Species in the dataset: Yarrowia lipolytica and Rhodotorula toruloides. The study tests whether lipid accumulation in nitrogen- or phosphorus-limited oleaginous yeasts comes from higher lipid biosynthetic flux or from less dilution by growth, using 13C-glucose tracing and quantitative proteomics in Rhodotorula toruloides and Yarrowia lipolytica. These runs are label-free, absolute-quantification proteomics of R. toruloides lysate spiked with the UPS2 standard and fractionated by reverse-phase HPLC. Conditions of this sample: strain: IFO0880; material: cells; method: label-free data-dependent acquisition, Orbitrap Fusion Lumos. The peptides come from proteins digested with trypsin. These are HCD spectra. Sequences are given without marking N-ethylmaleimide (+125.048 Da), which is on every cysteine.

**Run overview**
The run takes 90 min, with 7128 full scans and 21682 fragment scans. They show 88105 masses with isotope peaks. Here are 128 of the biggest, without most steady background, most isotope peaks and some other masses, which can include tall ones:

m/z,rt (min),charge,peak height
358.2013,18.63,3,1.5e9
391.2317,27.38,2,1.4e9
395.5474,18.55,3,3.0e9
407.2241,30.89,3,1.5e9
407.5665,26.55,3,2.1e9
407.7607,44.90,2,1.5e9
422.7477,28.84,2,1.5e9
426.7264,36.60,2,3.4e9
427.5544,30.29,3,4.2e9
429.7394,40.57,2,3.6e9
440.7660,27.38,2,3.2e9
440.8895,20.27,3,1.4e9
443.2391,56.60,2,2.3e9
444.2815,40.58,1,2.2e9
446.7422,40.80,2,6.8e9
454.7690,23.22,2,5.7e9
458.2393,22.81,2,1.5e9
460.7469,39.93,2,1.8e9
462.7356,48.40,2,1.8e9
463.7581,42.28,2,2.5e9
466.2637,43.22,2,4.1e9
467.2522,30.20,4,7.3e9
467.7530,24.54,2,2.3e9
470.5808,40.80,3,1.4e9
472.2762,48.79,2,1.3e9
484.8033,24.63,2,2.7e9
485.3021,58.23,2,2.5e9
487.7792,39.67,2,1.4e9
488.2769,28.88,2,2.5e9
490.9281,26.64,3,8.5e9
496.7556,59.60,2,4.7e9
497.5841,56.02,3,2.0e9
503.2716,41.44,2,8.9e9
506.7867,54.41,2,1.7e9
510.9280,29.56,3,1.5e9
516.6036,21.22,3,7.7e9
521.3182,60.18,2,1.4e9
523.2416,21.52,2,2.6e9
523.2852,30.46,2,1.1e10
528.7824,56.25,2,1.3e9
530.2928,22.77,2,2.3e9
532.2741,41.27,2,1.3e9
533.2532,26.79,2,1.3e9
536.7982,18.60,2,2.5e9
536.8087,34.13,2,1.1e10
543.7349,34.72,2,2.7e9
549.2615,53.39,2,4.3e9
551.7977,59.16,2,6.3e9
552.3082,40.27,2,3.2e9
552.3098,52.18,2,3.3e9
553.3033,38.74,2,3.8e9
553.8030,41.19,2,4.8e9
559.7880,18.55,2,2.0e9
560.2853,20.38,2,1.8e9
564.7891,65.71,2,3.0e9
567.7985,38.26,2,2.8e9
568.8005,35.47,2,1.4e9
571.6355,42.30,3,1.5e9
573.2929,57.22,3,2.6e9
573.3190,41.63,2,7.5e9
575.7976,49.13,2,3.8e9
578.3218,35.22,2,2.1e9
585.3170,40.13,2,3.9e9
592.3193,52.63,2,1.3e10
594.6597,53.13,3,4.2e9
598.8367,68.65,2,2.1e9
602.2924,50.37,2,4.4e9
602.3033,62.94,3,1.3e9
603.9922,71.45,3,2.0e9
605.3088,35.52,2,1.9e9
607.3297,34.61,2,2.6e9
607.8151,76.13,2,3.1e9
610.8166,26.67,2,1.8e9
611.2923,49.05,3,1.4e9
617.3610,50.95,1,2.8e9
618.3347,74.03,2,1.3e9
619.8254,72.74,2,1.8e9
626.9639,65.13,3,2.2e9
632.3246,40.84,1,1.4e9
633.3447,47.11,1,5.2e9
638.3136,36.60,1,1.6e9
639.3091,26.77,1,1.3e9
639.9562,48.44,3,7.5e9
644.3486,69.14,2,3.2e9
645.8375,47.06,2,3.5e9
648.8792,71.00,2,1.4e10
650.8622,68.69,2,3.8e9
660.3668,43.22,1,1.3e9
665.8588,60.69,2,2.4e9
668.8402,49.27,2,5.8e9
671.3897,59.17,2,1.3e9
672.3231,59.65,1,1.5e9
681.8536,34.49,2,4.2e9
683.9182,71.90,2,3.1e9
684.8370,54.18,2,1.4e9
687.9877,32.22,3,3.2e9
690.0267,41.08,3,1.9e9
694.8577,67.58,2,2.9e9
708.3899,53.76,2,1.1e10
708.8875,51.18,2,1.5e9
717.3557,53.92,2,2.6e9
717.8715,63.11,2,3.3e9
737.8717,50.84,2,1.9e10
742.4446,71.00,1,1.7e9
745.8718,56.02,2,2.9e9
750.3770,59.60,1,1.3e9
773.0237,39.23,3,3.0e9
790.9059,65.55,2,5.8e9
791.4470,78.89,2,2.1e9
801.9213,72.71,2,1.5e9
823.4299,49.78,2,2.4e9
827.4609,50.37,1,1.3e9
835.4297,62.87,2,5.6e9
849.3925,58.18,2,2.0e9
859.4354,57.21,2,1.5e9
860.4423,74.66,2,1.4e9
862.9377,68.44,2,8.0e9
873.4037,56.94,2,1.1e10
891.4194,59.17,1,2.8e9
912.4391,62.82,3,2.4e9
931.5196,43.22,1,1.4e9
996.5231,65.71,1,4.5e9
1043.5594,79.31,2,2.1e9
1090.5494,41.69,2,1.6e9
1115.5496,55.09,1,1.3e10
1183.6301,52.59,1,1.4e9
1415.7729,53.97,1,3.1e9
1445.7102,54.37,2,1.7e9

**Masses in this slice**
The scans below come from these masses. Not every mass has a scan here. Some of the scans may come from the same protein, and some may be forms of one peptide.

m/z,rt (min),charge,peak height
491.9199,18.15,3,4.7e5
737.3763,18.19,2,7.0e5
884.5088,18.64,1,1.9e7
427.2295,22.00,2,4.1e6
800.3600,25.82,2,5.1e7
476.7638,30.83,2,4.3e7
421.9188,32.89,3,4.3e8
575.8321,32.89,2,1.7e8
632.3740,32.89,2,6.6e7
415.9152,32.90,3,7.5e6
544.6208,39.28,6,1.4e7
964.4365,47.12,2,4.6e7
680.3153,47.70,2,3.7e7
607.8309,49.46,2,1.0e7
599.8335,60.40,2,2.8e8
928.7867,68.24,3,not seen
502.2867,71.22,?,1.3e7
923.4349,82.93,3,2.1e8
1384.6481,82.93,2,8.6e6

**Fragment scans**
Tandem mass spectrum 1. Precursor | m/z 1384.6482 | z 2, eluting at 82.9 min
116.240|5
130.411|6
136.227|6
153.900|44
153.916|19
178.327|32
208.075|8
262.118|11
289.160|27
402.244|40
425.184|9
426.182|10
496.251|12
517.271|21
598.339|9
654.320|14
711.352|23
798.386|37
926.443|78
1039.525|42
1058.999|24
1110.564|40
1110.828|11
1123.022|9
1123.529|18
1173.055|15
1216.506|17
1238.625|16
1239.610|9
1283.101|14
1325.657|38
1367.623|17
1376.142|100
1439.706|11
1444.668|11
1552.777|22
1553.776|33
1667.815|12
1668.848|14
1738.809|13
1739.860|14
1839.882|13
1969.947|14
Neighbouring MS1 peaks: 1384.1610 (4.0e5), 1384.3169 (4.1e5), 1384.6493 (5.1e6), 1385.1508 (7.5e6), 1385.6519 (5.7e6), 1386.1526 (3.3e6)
Matched peaks:
262.118	b3+
289.160	y3+
402.244	y4+
425.184	b4+
517.271	y5+
654.320	y6+
711.352	y7+
798.386	y8+
926.443	y10+
1039.525	y11+
1110.564	y12+
1123.022	y22++
1123.529	y22++ isotope
1216.506	b11+
1238.625	y13+
1325.657	y14+
1376.142	p-NH3++
1552.777	y16+
1553.776	y16+ isotope
1667.815	y17+
1839.882	y19+
Possible peptides:
* GFGYVEFETADNLSQALGASGHDLGGR (prob. 99%)

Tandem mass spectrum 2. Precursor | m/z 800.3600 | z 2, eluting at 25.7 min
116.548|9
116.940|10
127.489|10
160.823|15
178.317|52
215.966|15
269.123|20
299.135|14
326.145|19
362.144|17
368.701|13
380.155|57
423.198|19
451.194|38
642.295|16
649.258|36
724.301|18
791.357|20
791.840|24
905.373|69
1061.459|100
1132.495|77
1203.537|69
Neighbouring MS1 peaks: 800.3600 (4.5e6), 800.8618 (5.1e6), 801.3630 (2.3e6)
Matched peaks:
269.123	b3+
326.145	b4+
380.155	b5-NH3+
451.194	b6-NH3+
649.258	y5+
791.357	p-H2O++
791.840	p-NH3++
905.373	y8+
1061.459	y10+
1132.495	y11+
1203.537	y12+
Possible peptides:
* GPNGAAAGVGAQHSQDY (prob. 90%)

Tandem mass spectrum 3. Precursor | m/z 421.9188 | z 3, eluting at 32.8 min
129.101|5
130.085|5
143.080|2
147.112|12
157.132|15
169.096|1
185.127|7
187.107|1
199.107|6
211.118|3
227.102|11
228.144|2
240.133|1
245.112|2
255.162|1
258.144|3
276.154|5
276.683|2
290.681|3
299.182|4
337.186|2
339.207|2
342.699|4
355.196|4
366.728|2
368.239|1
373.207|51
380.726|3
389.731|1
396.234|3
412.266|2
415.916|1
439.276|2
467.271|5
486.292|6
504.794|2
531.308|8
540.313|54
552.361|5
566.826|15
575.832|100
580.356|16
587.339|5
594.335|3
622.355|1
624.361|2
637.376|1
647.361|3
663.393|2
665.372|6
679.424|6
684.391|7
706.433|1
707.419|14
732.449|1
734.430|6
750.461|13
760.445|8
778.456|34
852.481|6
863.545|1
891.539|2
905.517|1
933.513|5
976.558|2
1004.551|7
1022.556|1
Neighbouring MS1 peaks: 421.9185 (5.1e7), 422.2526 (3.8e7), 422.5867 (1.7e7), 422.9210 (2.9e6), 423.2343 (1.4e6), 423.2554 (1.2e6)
Matched peaks:
129.101	y1-H2O+
130.085	y1-NH3+
143.080	int AA
147.112	y1+
157.132	a2+
169.096	int PA
185.127	b2+
187.107	y3++
199.107	int PT
227.102	int PE
228.144	int AR
255.162	b5++
258.144	y2-H2O+
276.154	y2+
290.681	b6++
299.182	int AAR
339.207	b7++
342.699	y6++
355.196	y3-H2O+
373.207	y3+
380.726	b8-H2O++
389.731	b8++
396.234	int AARP
412.266	b4+
415.916	p-H2O+++
486.292	y4+
504.794	y9++
531.308	y10-H2O++
540.313	y10++
552.361	a6+
566.826	y11-H2O++
575.832	y11++
580.356	b6+
587.339	y5+
684.391	y6+
750.461	a8+
760.445	b8-H2O+
778.456	b8+
852.481	y8+
863.545	a9+
891.539	b9+
Possible peptides:
* LAARPAPTLPEK (prob. 99%)

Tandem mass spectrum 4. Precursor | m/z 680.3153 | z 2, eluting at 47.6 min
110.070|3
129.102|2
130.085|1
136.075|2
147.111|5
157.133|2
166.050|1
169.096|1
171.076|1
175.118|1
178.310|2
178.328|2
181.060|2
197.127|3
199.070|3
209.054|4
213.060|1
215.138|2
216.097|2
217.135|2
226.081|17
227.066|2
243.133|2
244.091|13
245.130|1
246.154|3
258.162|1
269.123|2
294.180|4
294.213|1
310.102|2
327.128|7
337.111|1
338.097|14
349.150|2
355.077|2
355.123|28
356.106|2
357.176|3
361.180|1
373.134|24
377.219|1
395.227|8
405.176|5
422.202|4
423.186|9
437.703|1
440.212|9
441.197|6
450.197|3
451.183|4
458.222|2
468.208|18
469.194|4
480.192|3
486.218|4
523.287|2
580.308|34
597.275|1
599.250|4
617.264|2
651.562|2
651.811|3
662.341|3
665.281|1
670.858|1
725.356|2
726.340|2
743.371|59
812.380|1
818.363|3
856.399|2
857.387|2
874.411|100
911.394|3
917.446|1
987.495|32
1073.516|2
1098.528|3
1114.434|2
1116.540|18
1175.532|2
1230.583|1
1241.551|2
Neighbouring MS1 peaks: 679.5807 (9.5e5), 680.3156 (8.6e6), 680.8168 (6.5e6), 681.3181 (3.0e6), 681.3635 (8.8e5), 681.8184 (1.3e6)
Matched peaks:
129.102	y1-H2O+
130.085	y1-NH3+
136.075	imm Y
147.111	y1+
215.138	int EI-CO
216.097	a2+
217.135	int IM-CO
226.081	b2-H2O+
227.066	b2-NH3+
243.133	int EI
244.091	b2+
245.130	int IM
294.180	y2+
349.150	int YGQ
355.123	b3-H2O+
356.106	b3-NH3+
357.176	int NEI
373.134	b3+
377.219	y3-H2O+
395.227	y3+
437.703	y7++
450.197	int YGQT
458.222	a4+
468.208	b4-H2O+
469.194	b4-NH3+
480.192	int MYGQ
486.218	b4+
523.287	y4+
580.308	y5+
599.250	b5-H2O+
617.264	b5+
725.356	y6-H2O+
726.340	y6-NH3+
743.371	y6+
856.399	y7-H2O+
857.387	y7-NH3+
874.411	y7+
987.495	y8+
1098.528	y9-H2O+
1116.540	y9+
1230.583	y10+
Possible peptides:
* ENEIMYGQTFK (prob. 99%)

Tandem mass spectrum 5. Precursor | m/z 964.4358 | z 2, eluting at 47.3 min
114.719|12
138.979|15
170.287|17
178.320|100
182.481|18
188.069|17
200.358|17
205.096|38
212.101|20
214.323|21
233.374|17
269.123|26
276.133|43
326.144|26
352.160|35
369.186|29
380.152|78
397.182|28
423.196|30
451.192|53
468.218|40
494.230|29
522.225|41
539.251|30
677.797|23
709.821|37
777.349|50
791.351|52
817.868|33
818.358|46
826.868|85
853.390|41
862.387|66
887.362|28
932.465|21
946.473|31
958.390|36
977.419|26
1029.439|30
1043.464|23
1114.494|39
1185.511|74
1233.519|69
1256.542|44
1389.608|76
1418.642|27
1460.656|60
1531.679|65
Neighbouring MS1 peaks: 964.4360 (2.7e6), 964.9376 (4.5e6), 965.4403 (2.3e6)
Compared with scan 2, this peptide measures about 328.15 Da heavier. The peaks in common include scan 2's b3+ and b4+. Shifted by that mass: scan 2's y8+ to 1233.519 (y11+ here), y10+ to 1389.608 (y13+ here), y11+ to 1460.656 (y14+ here), y12+ to 1531.679 (y15+ here).
Matched peaks:
205.096	y1+
212.101	int PN
269.123	b3+
276.133	y2+
326.144	b4+
369.186	a5+
380.152	b5-NH3+
397.182	b5+
451.192	b6-NH3+
468.218	b6+
522.225	b7-NH3+
539.251	b7+
709.821	b16++
791.351	b17++
817.868	b18-H2O++
818.358	b18-NH3++
826.868	b18++
853.390	b19-H2O++
862.387	b19++
1233.519	y11+
1389.608	y13+
1418.642	b16+
1460.656	y14+
1531.679	y15+
Possible peptides:
* GPNGAAAGVGAQHSQDYAAW (prob. 99%)

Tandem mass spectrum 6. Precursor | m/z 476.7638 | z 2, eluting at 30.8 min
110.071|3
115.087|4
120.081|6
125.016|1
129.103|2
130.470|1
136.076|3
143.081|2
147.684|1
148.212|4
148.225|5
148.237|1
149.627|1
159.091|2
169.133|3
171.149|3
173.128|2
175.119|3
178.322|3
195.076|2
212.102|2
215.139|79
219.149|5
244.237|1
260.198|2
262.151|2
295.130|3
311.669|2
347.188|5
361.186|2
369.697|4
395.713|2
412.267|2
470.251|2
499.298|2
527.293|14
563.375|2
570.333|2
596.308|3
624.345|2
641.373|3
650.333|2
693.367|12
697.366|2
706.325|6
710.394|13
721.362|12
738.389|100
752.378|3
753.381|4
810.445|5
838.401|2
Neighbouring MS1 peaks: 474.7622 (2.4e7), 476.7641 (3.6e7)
Matched peaks:
115.087	a2+
143.081	b2+
212.102	int PN
215.139	y2+
361.186	b7-NH3++
369.697	b7++
412.267	b4+
499.298	a5+
527.293	b5+
624.345	b6+
697.366	y6+
710.394	a7+
721.362	b7-NH3+
738.389	b7+
810.445	y7+
Possible peptides:
* AAIRDPNPV (prob. 99%)

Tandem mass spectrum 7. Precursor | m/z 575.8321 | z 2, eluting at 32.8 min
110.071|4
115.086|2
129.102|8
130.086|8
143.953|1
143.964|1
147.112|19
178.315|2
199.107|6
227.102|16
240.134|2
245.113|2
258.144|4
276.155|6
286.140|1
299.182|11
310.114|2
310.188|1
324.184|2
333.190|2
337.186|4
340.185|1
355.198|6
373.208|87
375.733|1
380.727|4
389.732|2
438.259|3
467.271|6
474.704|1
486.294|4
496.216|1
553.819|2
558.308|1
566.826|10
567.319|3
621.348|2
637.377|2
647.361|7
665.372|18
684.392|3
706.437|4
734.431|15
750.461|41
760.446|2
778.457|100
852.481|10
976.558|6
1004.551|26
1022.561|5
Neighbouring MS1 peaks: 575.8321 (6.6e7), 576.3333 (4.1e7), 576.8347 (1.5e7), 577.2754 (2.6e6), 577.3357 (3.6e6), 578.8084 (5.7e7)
Against scan 3, this peptide measures about 113.08 Da lighter. The two peak together, so the shorter may have broken off the longer in the ion source. Shared peaks include scan 3's y1+, y2+, y3+, y4+, y6+ and y8+. Moved by the same mass, divided by the ion's charge: that scan's b4+ to 299.182 (b3+ here), b6+ to 467.271 (b5+ here), b8+ to 665.372 (b7+ here), b8++ to 333.190 (b7++ here), b9+ to 778.457 (b8+ here).
Matched peaks:
115.086	a2+
129.102	y1-H2O+
130.086	y1-NH3+
147.112	y1+
199.107	int PT
227.102	int PE
258.144	y2-H2O+
276.155	y2+
299.182	b3+
324.184	b7-H2O++
333.190	b7++
340.185	int LPE
355.198	y3-H2O+
373.208	y3+
380.727	b8-H2O++
389.732	b8++
438.259	b9++
467.271	b5+
486.294	y4+
566.826	p-H2O++
567.319	p-NH3++
637.377	a7+
647.361	b7-H2O+
665.372	b7+
684.392	y6+
750.461	a8+
760.446	b8-H2O+
778.457	b8+
852.481	y8+
976.558	a10+
1004.551	b10+
Possible peptides:
* AARPAPTLPEK (prob. 99%)

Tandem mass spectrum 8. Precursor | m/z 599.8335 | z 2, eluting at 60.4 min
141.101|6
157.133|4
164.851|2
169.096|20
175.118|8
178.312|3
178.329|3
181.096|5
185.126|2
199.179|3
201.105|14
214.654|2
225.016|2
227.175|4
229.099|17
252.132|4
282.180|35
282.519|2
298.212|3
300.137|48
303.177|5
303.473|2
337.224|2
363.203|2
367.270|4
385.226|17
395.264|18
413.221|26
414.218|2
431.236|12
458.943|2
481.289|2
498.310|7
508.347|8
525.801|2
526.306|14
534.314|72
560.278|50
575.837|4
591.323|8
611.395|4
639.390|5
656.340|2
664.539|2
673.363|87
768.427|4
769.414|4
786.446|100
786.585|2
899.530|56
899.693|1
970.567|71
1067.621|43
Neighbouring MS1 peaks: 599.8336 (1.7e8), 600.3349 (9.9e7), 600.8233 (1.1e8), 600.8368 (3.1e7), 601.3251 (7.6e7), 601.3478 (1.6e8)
Matched peaks:
141.101	int PA-CO
157.133	int AL-CO
169.096	int PA
175.118	y1+
185.126	int AL
199.179	int LL-CO
201.105	a2+
227.175	int LL
229.099	b2+
282.180	int PAL
298.212	int ALL
300.137	b3+
303.177	y2+
385.226	a4+
395.264	int PALL
413.221	b4+
431.236	y3+
498.310	a5+
508.347	int PALLL
525.801	y9-NH3++
526.306	b5+
534.314	y9++
560.278	y4+
591.323	p-NH3++
611.395	a6+
639.390	b6+
656.340	y5-NH3+
673.363	y5+
768.427	b7+
769.414	y6-NH3+
786.446	y6+
899.530	y7+
970.567	y8+
1067.621	y9+
Possible peptides:
* MPALLLEQQR (prob. 99%)

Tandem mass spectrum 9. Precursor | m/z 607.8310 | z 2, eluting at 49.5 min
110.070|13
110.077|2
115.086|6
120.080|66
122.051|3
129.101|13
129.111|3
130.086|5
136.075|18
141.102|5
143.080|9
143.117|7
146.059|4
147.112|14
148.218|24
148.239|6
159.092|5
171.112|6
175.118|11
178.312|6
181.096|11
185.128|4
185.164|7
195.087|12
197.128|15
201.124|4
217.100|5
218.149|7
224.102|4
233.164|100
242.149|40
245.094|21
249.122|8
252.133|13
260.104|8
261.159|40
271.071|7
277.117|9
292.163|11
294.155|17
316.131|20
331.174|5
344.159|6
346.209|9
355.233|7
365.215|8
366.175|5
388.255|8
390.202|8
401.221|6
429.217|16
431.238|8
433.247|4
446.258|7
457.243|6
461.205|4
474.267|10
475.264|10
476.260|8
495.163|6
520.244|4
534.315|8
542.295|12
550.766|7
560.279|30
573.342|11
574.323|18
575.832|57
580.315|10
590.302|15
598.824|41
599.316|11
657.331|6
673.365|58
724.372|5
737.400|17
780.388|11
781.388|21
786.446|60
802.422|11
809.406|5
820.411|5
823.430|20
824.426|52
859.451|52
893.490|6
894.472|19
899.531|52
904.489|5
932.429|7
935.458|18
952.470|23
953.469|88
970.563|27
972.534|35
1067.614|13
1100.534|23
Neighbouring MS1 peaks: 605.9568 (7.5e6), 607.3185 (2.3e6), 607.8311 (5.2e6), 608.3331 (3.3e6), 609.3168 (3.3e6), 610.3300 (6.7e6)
Compared with scan 8, the neutral mass is about 16.00 Da heavier. Shared peaks include scan 8's y3+, y4+, y5+, y6+, y7+, y8+, y9+ and y9++. Moved by the same mass: scan 8's b2+ to 245.094, b3+ to 316.131, b4+ to 429.217, b5+ to 542.295.
Matched peaks:
175.118	y1+
181.096	b2-CH4SO+
217.100	a2+
245.094	b2+
252.133	b3-CH4SO+
316.131	b3+
365.215	b4-CH4SO+
401.221	a4+
429.217	b4+
431.238	y3+
534.315	y9++
542.295	b5+
560.279	y4+
575.832	p-CH4SO++
598.824	p-H2O++
599.316	p-NH3++
673.365	y5+
786.446	y6+
894.472	b8-H2O+
899.531	y7+
970.563	y8+
1067.614	y9+
Possible peptides:
* M(+15.99)PALLLEQQR (prob. 99%)

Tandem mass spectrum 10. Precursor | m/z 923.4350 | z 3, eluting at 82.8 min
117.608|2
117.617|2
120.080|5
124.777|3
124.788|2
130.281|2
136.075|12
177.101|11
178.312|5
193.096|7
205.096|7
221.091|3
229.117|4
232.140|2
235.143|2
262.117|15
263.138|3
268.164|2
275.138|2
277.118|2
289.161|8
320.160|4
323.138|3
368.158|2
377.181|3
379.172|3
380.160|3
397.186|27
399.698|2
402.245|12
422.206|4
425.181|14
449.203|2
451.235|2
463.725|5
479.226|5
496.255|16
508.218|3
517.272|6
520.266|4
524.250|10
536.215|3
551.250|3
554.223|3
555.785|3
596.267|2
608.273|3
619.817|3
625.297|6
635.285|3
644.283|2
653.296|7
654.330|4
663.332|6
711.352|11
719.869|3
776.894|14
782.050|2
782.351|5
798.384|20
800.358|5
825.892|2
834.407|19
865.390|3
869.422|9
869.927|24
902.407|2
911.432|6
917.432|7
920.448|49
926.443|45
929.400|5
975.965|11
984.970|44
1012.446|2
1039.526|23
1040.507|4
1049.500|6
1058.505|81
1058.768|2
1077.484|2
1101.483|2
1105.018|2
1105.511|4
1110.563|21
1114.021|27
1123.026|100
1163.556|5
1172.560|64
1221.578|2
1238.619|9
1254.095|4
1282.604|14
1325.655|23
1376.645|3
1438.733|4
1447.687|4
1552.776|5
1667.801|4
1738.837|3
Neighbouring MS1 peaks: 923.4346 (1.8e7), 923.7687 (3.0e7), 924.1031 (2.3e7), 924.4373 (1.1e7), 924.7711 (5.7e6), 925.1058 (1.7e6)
Same neutral mass as scan 1, at another charge and at about the same time. Recurring here: that scan's y10+, y11+, y12+, y13+, y14+, y16+, y17+ and y22++.
Matched peaks:
120.080	imm F
136.075	imm Y
177.101	a2+
193.096	int GY-CO
205.096	b2+
221.091	int GY
229.117	int VE
232.140	y2+
235.143	int YV-CO
262.117	b3+
263.138	int YV
277.118	int EF
289.161	y3+
320.160	int GYV
368.158	int FGY
397.186	a4+
399.698	y8++
402.245	y4+
425.181	b4+
449.203	int GYVE
463.725	y10++
496.255	a5+
517.272	y5+
520.266	y11++
524.250	b5+
555.785	y12++
619.817	y13++
625.297	a6+
635.285	b6-H2O+
653.296	b6+
654.330	y6+
663.332	y14++
711.352	y7+
719.869	y15++
776.894	y16++
782.351	b7-H2O+
798.384	y8+
800.358	b7+
825.892	y17-NH3++
834.407	y17++
869.422	y9+
869.927	y18++
917.432	p-H2O+++
920.448	y19++
926.443	y10+
929.400	b8+
975.965	y20-H2O++
984.970	y20++
1012.446	b9-H2O+
1039.526	y11+
1049.500	y21-H2O++
1058.505	y21++
1101.483	b10+
1110.563	y12+
1114.021	y22-H2O++
1123.026	y22++
1163.556	y23-H2O++
1172.560	y23++
1238.619	y13+
1254.095	y24++
1282.604	y25++
1325.655	y14+
1438.733	y15+
1552.776	y16+
1667.801	y17+
1738.837	y18+
Possible peptides:
* GFGYVEFETADNLSQALGASGHDLGGR (prob. 99%)

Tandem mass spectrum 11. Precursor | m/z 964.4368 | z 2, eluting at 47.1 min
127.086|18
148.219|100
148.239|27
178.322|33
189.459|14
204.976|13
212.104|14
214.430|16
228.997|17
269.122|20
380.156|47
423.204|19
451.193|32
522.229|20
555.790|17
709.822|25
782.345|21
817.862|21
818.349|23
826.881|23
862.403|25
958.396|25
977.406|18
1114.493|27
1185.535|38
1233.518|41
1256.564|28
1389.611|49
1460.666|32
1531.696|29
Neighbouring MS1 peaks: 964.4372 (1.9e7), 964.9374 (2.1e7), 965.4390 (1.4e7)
Same precursor as scan 5 and at about the same time. The peaks in common include scan 5's b3+, b16++, b18++, b19++, y11+, y13+, y14+ and y15+.
Matched peaks:
127.086	a2+
212.104	int PN
269.122	b3+
380.156	b5-NH3+
451.193	b6-NH3+
522.229	b7-NH3+
709.822	b16++
782.345	b17-H2O++
817.862	b18-H2O++
818.349	b18-NH3++
826.881	b18++
862.403	b19++
977.406	y8+
1233.518	y11+
1389.611	y13+
1460.666	y14+
1531.696	y15+
Possible peptides:
* GPNGAAAGVGAQHSQDYAAW (prob. 90%)

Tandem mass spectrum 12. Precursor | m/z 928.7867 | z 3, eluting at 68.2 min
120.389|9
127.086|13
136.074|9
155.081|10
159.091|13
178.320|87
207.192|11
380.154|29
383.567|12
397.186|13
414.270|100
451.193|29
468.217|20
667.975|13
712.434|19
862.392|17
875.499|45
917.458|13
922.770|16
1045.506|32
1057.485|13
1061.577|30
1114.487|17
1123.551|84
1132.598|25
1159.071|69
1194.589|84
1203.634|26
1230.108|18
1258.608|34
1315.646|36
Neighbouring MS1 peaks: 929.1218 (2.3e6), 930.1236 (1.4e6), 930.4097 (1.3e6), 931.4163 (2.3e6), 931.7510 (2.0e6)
Relative to scan 5, the neutral mass is about 856.48 Da heavier. The peaks in common include scan 5's b5+, b6+ and b19++. Shifted by that mass: that scan's y1+ to 1061.577 (y9+ here).
Matched peaks:
127.086	a2+
136.074	imm Y
155.081	b2+
159.091	imm W
380.154	b5-NH3+
397.186	b5+
414.270	y4+
451.193	b6-NH3+
468.217	b6+
712.434	y7+
862.392	b19++
875.499	y8+
1045.506	y19++
1061.577	y9+
1123.551	y21++
1159.071	y22++
1194.589	y23++
1230.108	y24++
1258.608	y25++
1315.646	y26++
Possible peptides:
* GPNGAAAGVGAQHSQDYAAWYGQIPGLK (prob. 99%)

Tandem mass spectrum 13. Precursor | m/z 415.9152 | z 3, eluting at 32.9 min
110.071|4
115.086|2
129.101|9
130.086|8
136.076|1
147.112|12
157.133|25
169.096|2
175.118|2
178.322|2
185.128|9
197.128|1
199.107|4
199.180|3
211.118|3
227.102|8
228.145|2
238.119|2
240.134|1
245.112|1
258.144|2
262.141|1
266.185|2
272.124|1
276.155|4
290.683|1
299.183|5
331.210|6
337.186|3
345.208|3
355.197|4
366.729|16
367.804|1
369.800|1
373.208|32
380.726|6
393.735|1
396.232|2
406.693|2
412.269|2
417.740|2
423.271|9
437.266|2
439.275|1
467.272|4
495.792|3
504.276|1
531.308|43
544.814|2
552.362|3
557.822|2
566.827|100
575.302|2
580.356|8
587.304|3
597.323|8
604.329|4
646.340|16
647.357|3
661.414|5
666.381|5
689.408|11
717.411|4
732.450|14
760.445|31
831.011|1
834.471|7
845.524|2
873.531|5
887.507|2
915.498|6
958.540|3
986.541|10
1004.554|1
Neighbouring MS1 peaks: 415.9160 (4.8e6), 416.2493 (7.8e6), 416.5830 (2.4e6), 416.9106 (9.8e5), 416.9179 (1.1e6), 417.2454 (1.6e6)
Compared with scan 3, the neutral mass is about 18.01 Da lighter. Recurring here: that scan's b2+, b4+, b6+, b6++, y1+, y2+ and y3+. Shifted by that mass, divided by the ion's charge: scan 3's b8+ to 760.445, b8++ to 380.726, b9+ to 873.531, y6+ to 666.381, y8+ to 834.471.
Matched peaks:
129.101	y1-H2O+
130.086	y1-NH3+
147.112	y1+
157.133	a2+
169.096	int PA
185.128	b2+
197.128	int T(-18.01)L
199.107	int PE-CO
227.102	int PE
228.145	int AR
258.144	y2-H2O+
276.155	y2+
290.683	b6++
299.183	int AAR
355.197	y3-H2O+
373.208	y3+
380.726	b8++
396.232	int AARP
412.269	b4+
417.740	y8++
437.266	b9++
495.792	y9++
531.308	y10++
552.362	a6+
557.822	y11-H2O++
566.827	y11++
580.356	b6+
666.381	y6+
732.450	a8+
760.445	b8+
834.471	y8+
873.531	b9+
Possible peptides:
* LAARPAPT(-18.01)LPEK (prob. 90%)

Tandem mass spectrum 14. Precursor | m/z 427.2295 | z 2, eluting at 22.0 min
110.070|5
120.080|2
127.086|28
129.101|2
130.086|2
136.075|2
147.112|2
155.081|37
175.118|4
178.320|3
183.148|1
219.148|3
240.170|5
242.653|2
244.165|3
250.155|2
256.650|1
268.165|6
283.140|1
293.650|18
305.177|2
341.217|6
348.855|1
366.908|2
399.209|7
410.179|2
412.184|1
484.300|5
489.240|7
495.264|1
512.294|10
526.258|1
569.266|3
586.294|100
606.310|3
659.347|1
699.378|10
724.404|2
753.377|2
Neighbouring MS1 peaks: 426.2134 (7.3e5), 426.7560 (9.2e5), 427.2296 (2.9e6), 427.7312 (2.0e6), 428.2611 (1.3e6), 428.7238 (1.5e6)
Matched peaks:
127.086	a2+
155.081	b2+
175.118	y1+
240.170	a3+
250.155	b3-H2O+
268.165	b3+
283.140	int PGQ
293.650	y5++
412.184	int PGQE
489.240	y4+
569.266	y5-NH3+
586.294	y5+
699.378	y6+
Possible peptides:
* GPLPGQER (prob. 95%)

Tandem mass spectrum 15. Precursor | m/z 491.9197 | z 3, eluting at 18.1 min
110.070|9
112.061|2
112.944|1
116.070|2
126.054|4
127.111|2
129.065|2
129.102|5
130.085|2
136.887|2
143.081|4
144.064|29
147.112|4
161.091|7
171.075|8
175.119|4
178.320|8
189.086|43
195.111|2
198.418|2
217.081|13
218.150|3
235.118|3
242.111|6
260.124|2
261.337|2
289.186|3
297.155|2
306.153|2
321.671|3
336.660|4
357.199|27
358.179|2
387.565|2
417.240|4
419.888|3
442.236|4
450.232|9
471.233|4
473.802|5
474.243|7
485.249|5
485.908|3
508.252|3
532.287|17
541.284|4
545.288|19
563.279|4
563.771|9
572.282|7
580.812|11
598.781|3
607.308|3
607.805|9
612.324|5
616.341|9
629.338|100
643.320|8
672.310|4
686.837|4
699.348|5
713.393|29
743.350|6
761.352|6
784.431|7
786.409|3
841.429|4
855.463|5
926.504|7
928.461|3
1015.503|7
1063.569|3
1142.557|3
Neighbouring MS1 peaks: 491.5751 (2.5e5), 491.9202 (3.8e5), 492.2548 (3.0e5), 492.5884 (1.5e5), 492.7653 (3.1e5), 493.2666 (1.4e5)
Matched peaks:
110.070	imm H
129.102	y1-H2O+
130.085	y1-NH3+
143.081	int AA
147.112	y1+
189.086	a2+
195.111	int PP
217.081	b2+
218.150	y2+
235.118	int PH
289.186	y3+
297.155	int PAQ
306.153	int PHA
336.660	b7-H2O++
357.199	y7++
417.240	y4+
474.243	int PPHAA
485.908	p-H2O+++
532.287	y11++
580.812	y12++
616.341	y6+
629.338	y13++
672.310	b7-H2O+
713.393	y7+
743.350	b8-H2O+
761.352	b8+
784.431	y8+
855.463	y9+
926.504	y10+
1063.569	y11+
Possible peptides:
* DTPPHAAAPAQQAAK (prob. 99%)

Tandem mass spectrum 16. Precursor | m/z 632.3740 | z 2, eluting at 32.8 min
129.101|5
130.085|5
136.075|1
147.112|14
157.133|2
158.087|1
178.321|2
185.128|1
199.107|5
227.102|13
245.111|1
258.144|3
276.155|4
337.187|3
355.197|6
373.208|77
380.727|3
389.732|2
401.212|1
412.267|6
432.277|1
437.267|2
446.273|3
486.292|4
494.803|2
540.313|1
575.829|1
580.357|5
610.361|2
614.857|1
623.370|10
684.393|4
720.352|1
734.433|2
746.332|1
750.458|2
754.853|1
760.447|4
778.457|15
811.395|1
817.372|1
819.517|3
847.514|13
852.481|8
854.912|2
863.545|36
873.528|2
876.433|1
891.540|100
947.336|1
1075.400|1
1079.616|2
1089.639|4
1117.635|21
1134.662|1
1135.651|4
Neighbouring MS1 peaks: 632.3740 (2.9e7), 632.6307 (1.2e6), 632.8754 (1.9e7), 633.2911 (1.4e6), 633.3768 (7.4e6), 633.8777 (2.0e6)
The same neutral mass as scan 3, in a different charge state and at about the same time. The peaks in common include scan 3's y1+, y2+, y3+, y4+, y6+, y8+, y10++ and y11++.
Matched peaks:
129.101	y1-H2O+
130.085	y1-NH3+
147.112	y1+
157.133	a2+
185.128	b2+
199.107	int PT
227.102	int PE
258.144	y2-H2O+
276.155	y2+
355.197	y3-H2O+
373.208	y3+
380.727	b8-H2O++
389.732	b8++
412.267	b4+
437.267	b9-H2O++
446.273	b9++
486.292	y4+
494.803	b10++
540.313	y10++
575.829	y11++
580.357	b6+
623.370	p-H2O++
684.393	y6+
750.458	a8+
760.447	b8-H2O+
778.457	b8+
852.481	y8+
863.545	a9+
873.528	b9-H2O+
891.540	b9+
1079.616	y10+
1089.639	a11+
1117.635	b11+
Possible peptides:
* LAARPAPTLPEK (prob. 99%)

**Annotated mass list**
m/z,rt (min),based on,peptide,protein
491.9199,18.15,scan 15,DTPPHAAAPAQQAAK,BY PROTMAP: gi|472581792|gb|EMS19507.1| translation initiation factor eIF-4B [Rhodosporidium toruloides NP11] gi|647402528|emb|CDR48761.1| RHTO0S20e00826g1_1 [Rhodosporidium toruloides] (A0A0K3CMK3)
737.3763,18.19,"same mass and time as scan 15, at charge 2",DTPPHAAAPAQQAAK,BY PROTMAP: gi|472581792|gb|EMS19507.1| translation initiation factor eIF-4B [Rhodosporidium toruloides NP11] gi|647402528|emb|CDR48761.1| RHTO0S20e00826g1_1 [Rhodosporidium toruloides] (A0A0K3CMK3)
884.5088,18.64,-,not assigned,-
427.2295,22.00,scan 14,GPLPGQER,BY PROTMAP: gi|472581792|gb|EMS19507.1| translation initiation factor eIF-4B [Rhodosporidium toruloides NP11] gi|647402528|emb|CDR48761.1| RHTO0S20e00826g1_1 [Rhodosporidium toruloides] (A0A0K3CMK3)
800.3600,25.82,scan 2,GPNGAAAGVGAQHSQDY,Pyruvate dehydrogenase E1 component subunit beta (A0A061AJ92)
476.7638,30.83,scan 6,AAIRDPNPV,Pyruvate dehydrogenase E1 component subunit beta (A0A061AJ92)
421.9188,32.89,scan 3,LAARPAPTLPEK,BY PROTMAP: gi|472581792|gb|EMS19507.1| translation initiation factor eIF-4B [Rhodosporidium toruloides NP11] gi|647402528|emb|CDR48761.1| RHTO0S20e00826g1_1 [Rhodosporidium toruloides] (A0A0K3CMK3)
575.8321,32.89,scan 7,AARPAPTLPEK,BY PROTMAP: gi|472581792|gb|EMS19507.1| translation initiation factor eIF-4B [Rhodosporidium toruloides NP11] gi|647402528|emb|CDR48761.1| RHTO0S20e00826g1_1 [Rhodosporidium toruloides] (A0A0K3CMK3)
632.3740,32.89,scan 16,LAARPAPTLPEK,BY PROTMAP: gi|472581792|gb|EMS19507.1| translation initiation factor eIF-4B [Rhodosporidium toruloides NP11] gi|647402528|emb|CDR48761.1| RHTO0S20e00826g1_1 [Rhodosporidium toruloides] (A0A0K3CMK3)
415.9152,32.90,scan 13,LAARPAPT(-18.01)LPEK,BY PROTMAP: gi|472581792|gb|EMS19507.1| translation initiation factor eIF-4B [Rhodosporidium toruloides NP11] gi|647402528|emb|CDR48761.1| RHTO0S20e00826g1_1 [Rhodosporidium toruloides] (A0A0K3CMK3)
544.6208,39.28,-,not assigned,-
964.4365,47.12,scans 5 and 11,GPNGAAAGVGAQHSQDYAAW,Pyruvate dehydrogenase E1 component subunit beta (A0A061AJ92)
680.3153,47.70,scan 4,ENEIMYGQTFK,Pyruvate dehydrogenase E1 component subunit beta (A0A061AJ92)
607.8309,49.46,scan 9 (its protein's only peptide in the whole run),M(+15.99)PALLLEQQR,BY PROTMAP: gi|647398784|emb|CDR43018.1| RHTO0S07e06656g1_1 [Rhodosporidium toruloides] (A0A0K3CHK0) (rests on one peptide)
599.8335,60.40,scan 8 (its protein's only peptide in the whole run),MPALLLEQQR,BY PROTMAP: gi|647398784|emb|CDR43018.1| RHTO0S07e06656g1_1 [Rhodosporidium toruloides] (A0A0K3CHK0) (rests on one peptide)
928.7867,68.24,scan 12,GPNGAAAGVGAQHSQDYAAWYGQIPGLK,Pyruvate dehydrogenase E1 component subunit beta (A0A061AJ92)
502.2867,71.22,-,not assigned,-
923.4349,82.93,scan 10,GFGYVEFETADNLSQALGASGHDLGGR,BY PROTMAP: gi|472581792|gb|EMS19507.1| translation initiation factor eIF-4B [Rhodosporidium toruloides NP11] gi|647402528|emb|CDR48761.1| RHTO0S20e00826g1_1 [Rhodosporidium toruloides] (A0A0K3CMK3)
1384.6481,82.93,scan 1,GFGYVEFETADNLSQALGASGHDLGGR,BY PROTMAP: gi|472581792|gb|EMS19507.1| translation initiation factor eIF-4B [Rhodosporidium toruloides NP11] gi|647402528|emb|CDR48761.1| RHTO0S20e00826g1_1 [Rhodosporidium toruloides] (A0A0K3CMK3)

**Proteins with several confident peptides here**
- Scans 1, 3, 7, 10, 13, 14, 15 and 16: 5 peptides of BY PROTMAP: gi|472581792|gb|EMS19507.1| translation initiation factor eIF-4B [Rhodosporidium toruloides NP11] gi|647402528|emb|CDR48761.1| RHTO0S20e00826g1_1 [Rhodosporidium toruloides] (FGENESH: predicted gene_15.31, A0A0K3CMK3). These scans cover residues 134-160, 316-323, 397-408 and 452-466 of its 501 residues.
- Scans 2, 4, 5, 6, 11 and 12: 5 peptides of Pyruvate dehydrogenase E1 component subunit beta (RHTO0S_02e11936g, A0A061AJ92). These scans cover residues 189-216, 232-240 and 244-254 of its 404 residues.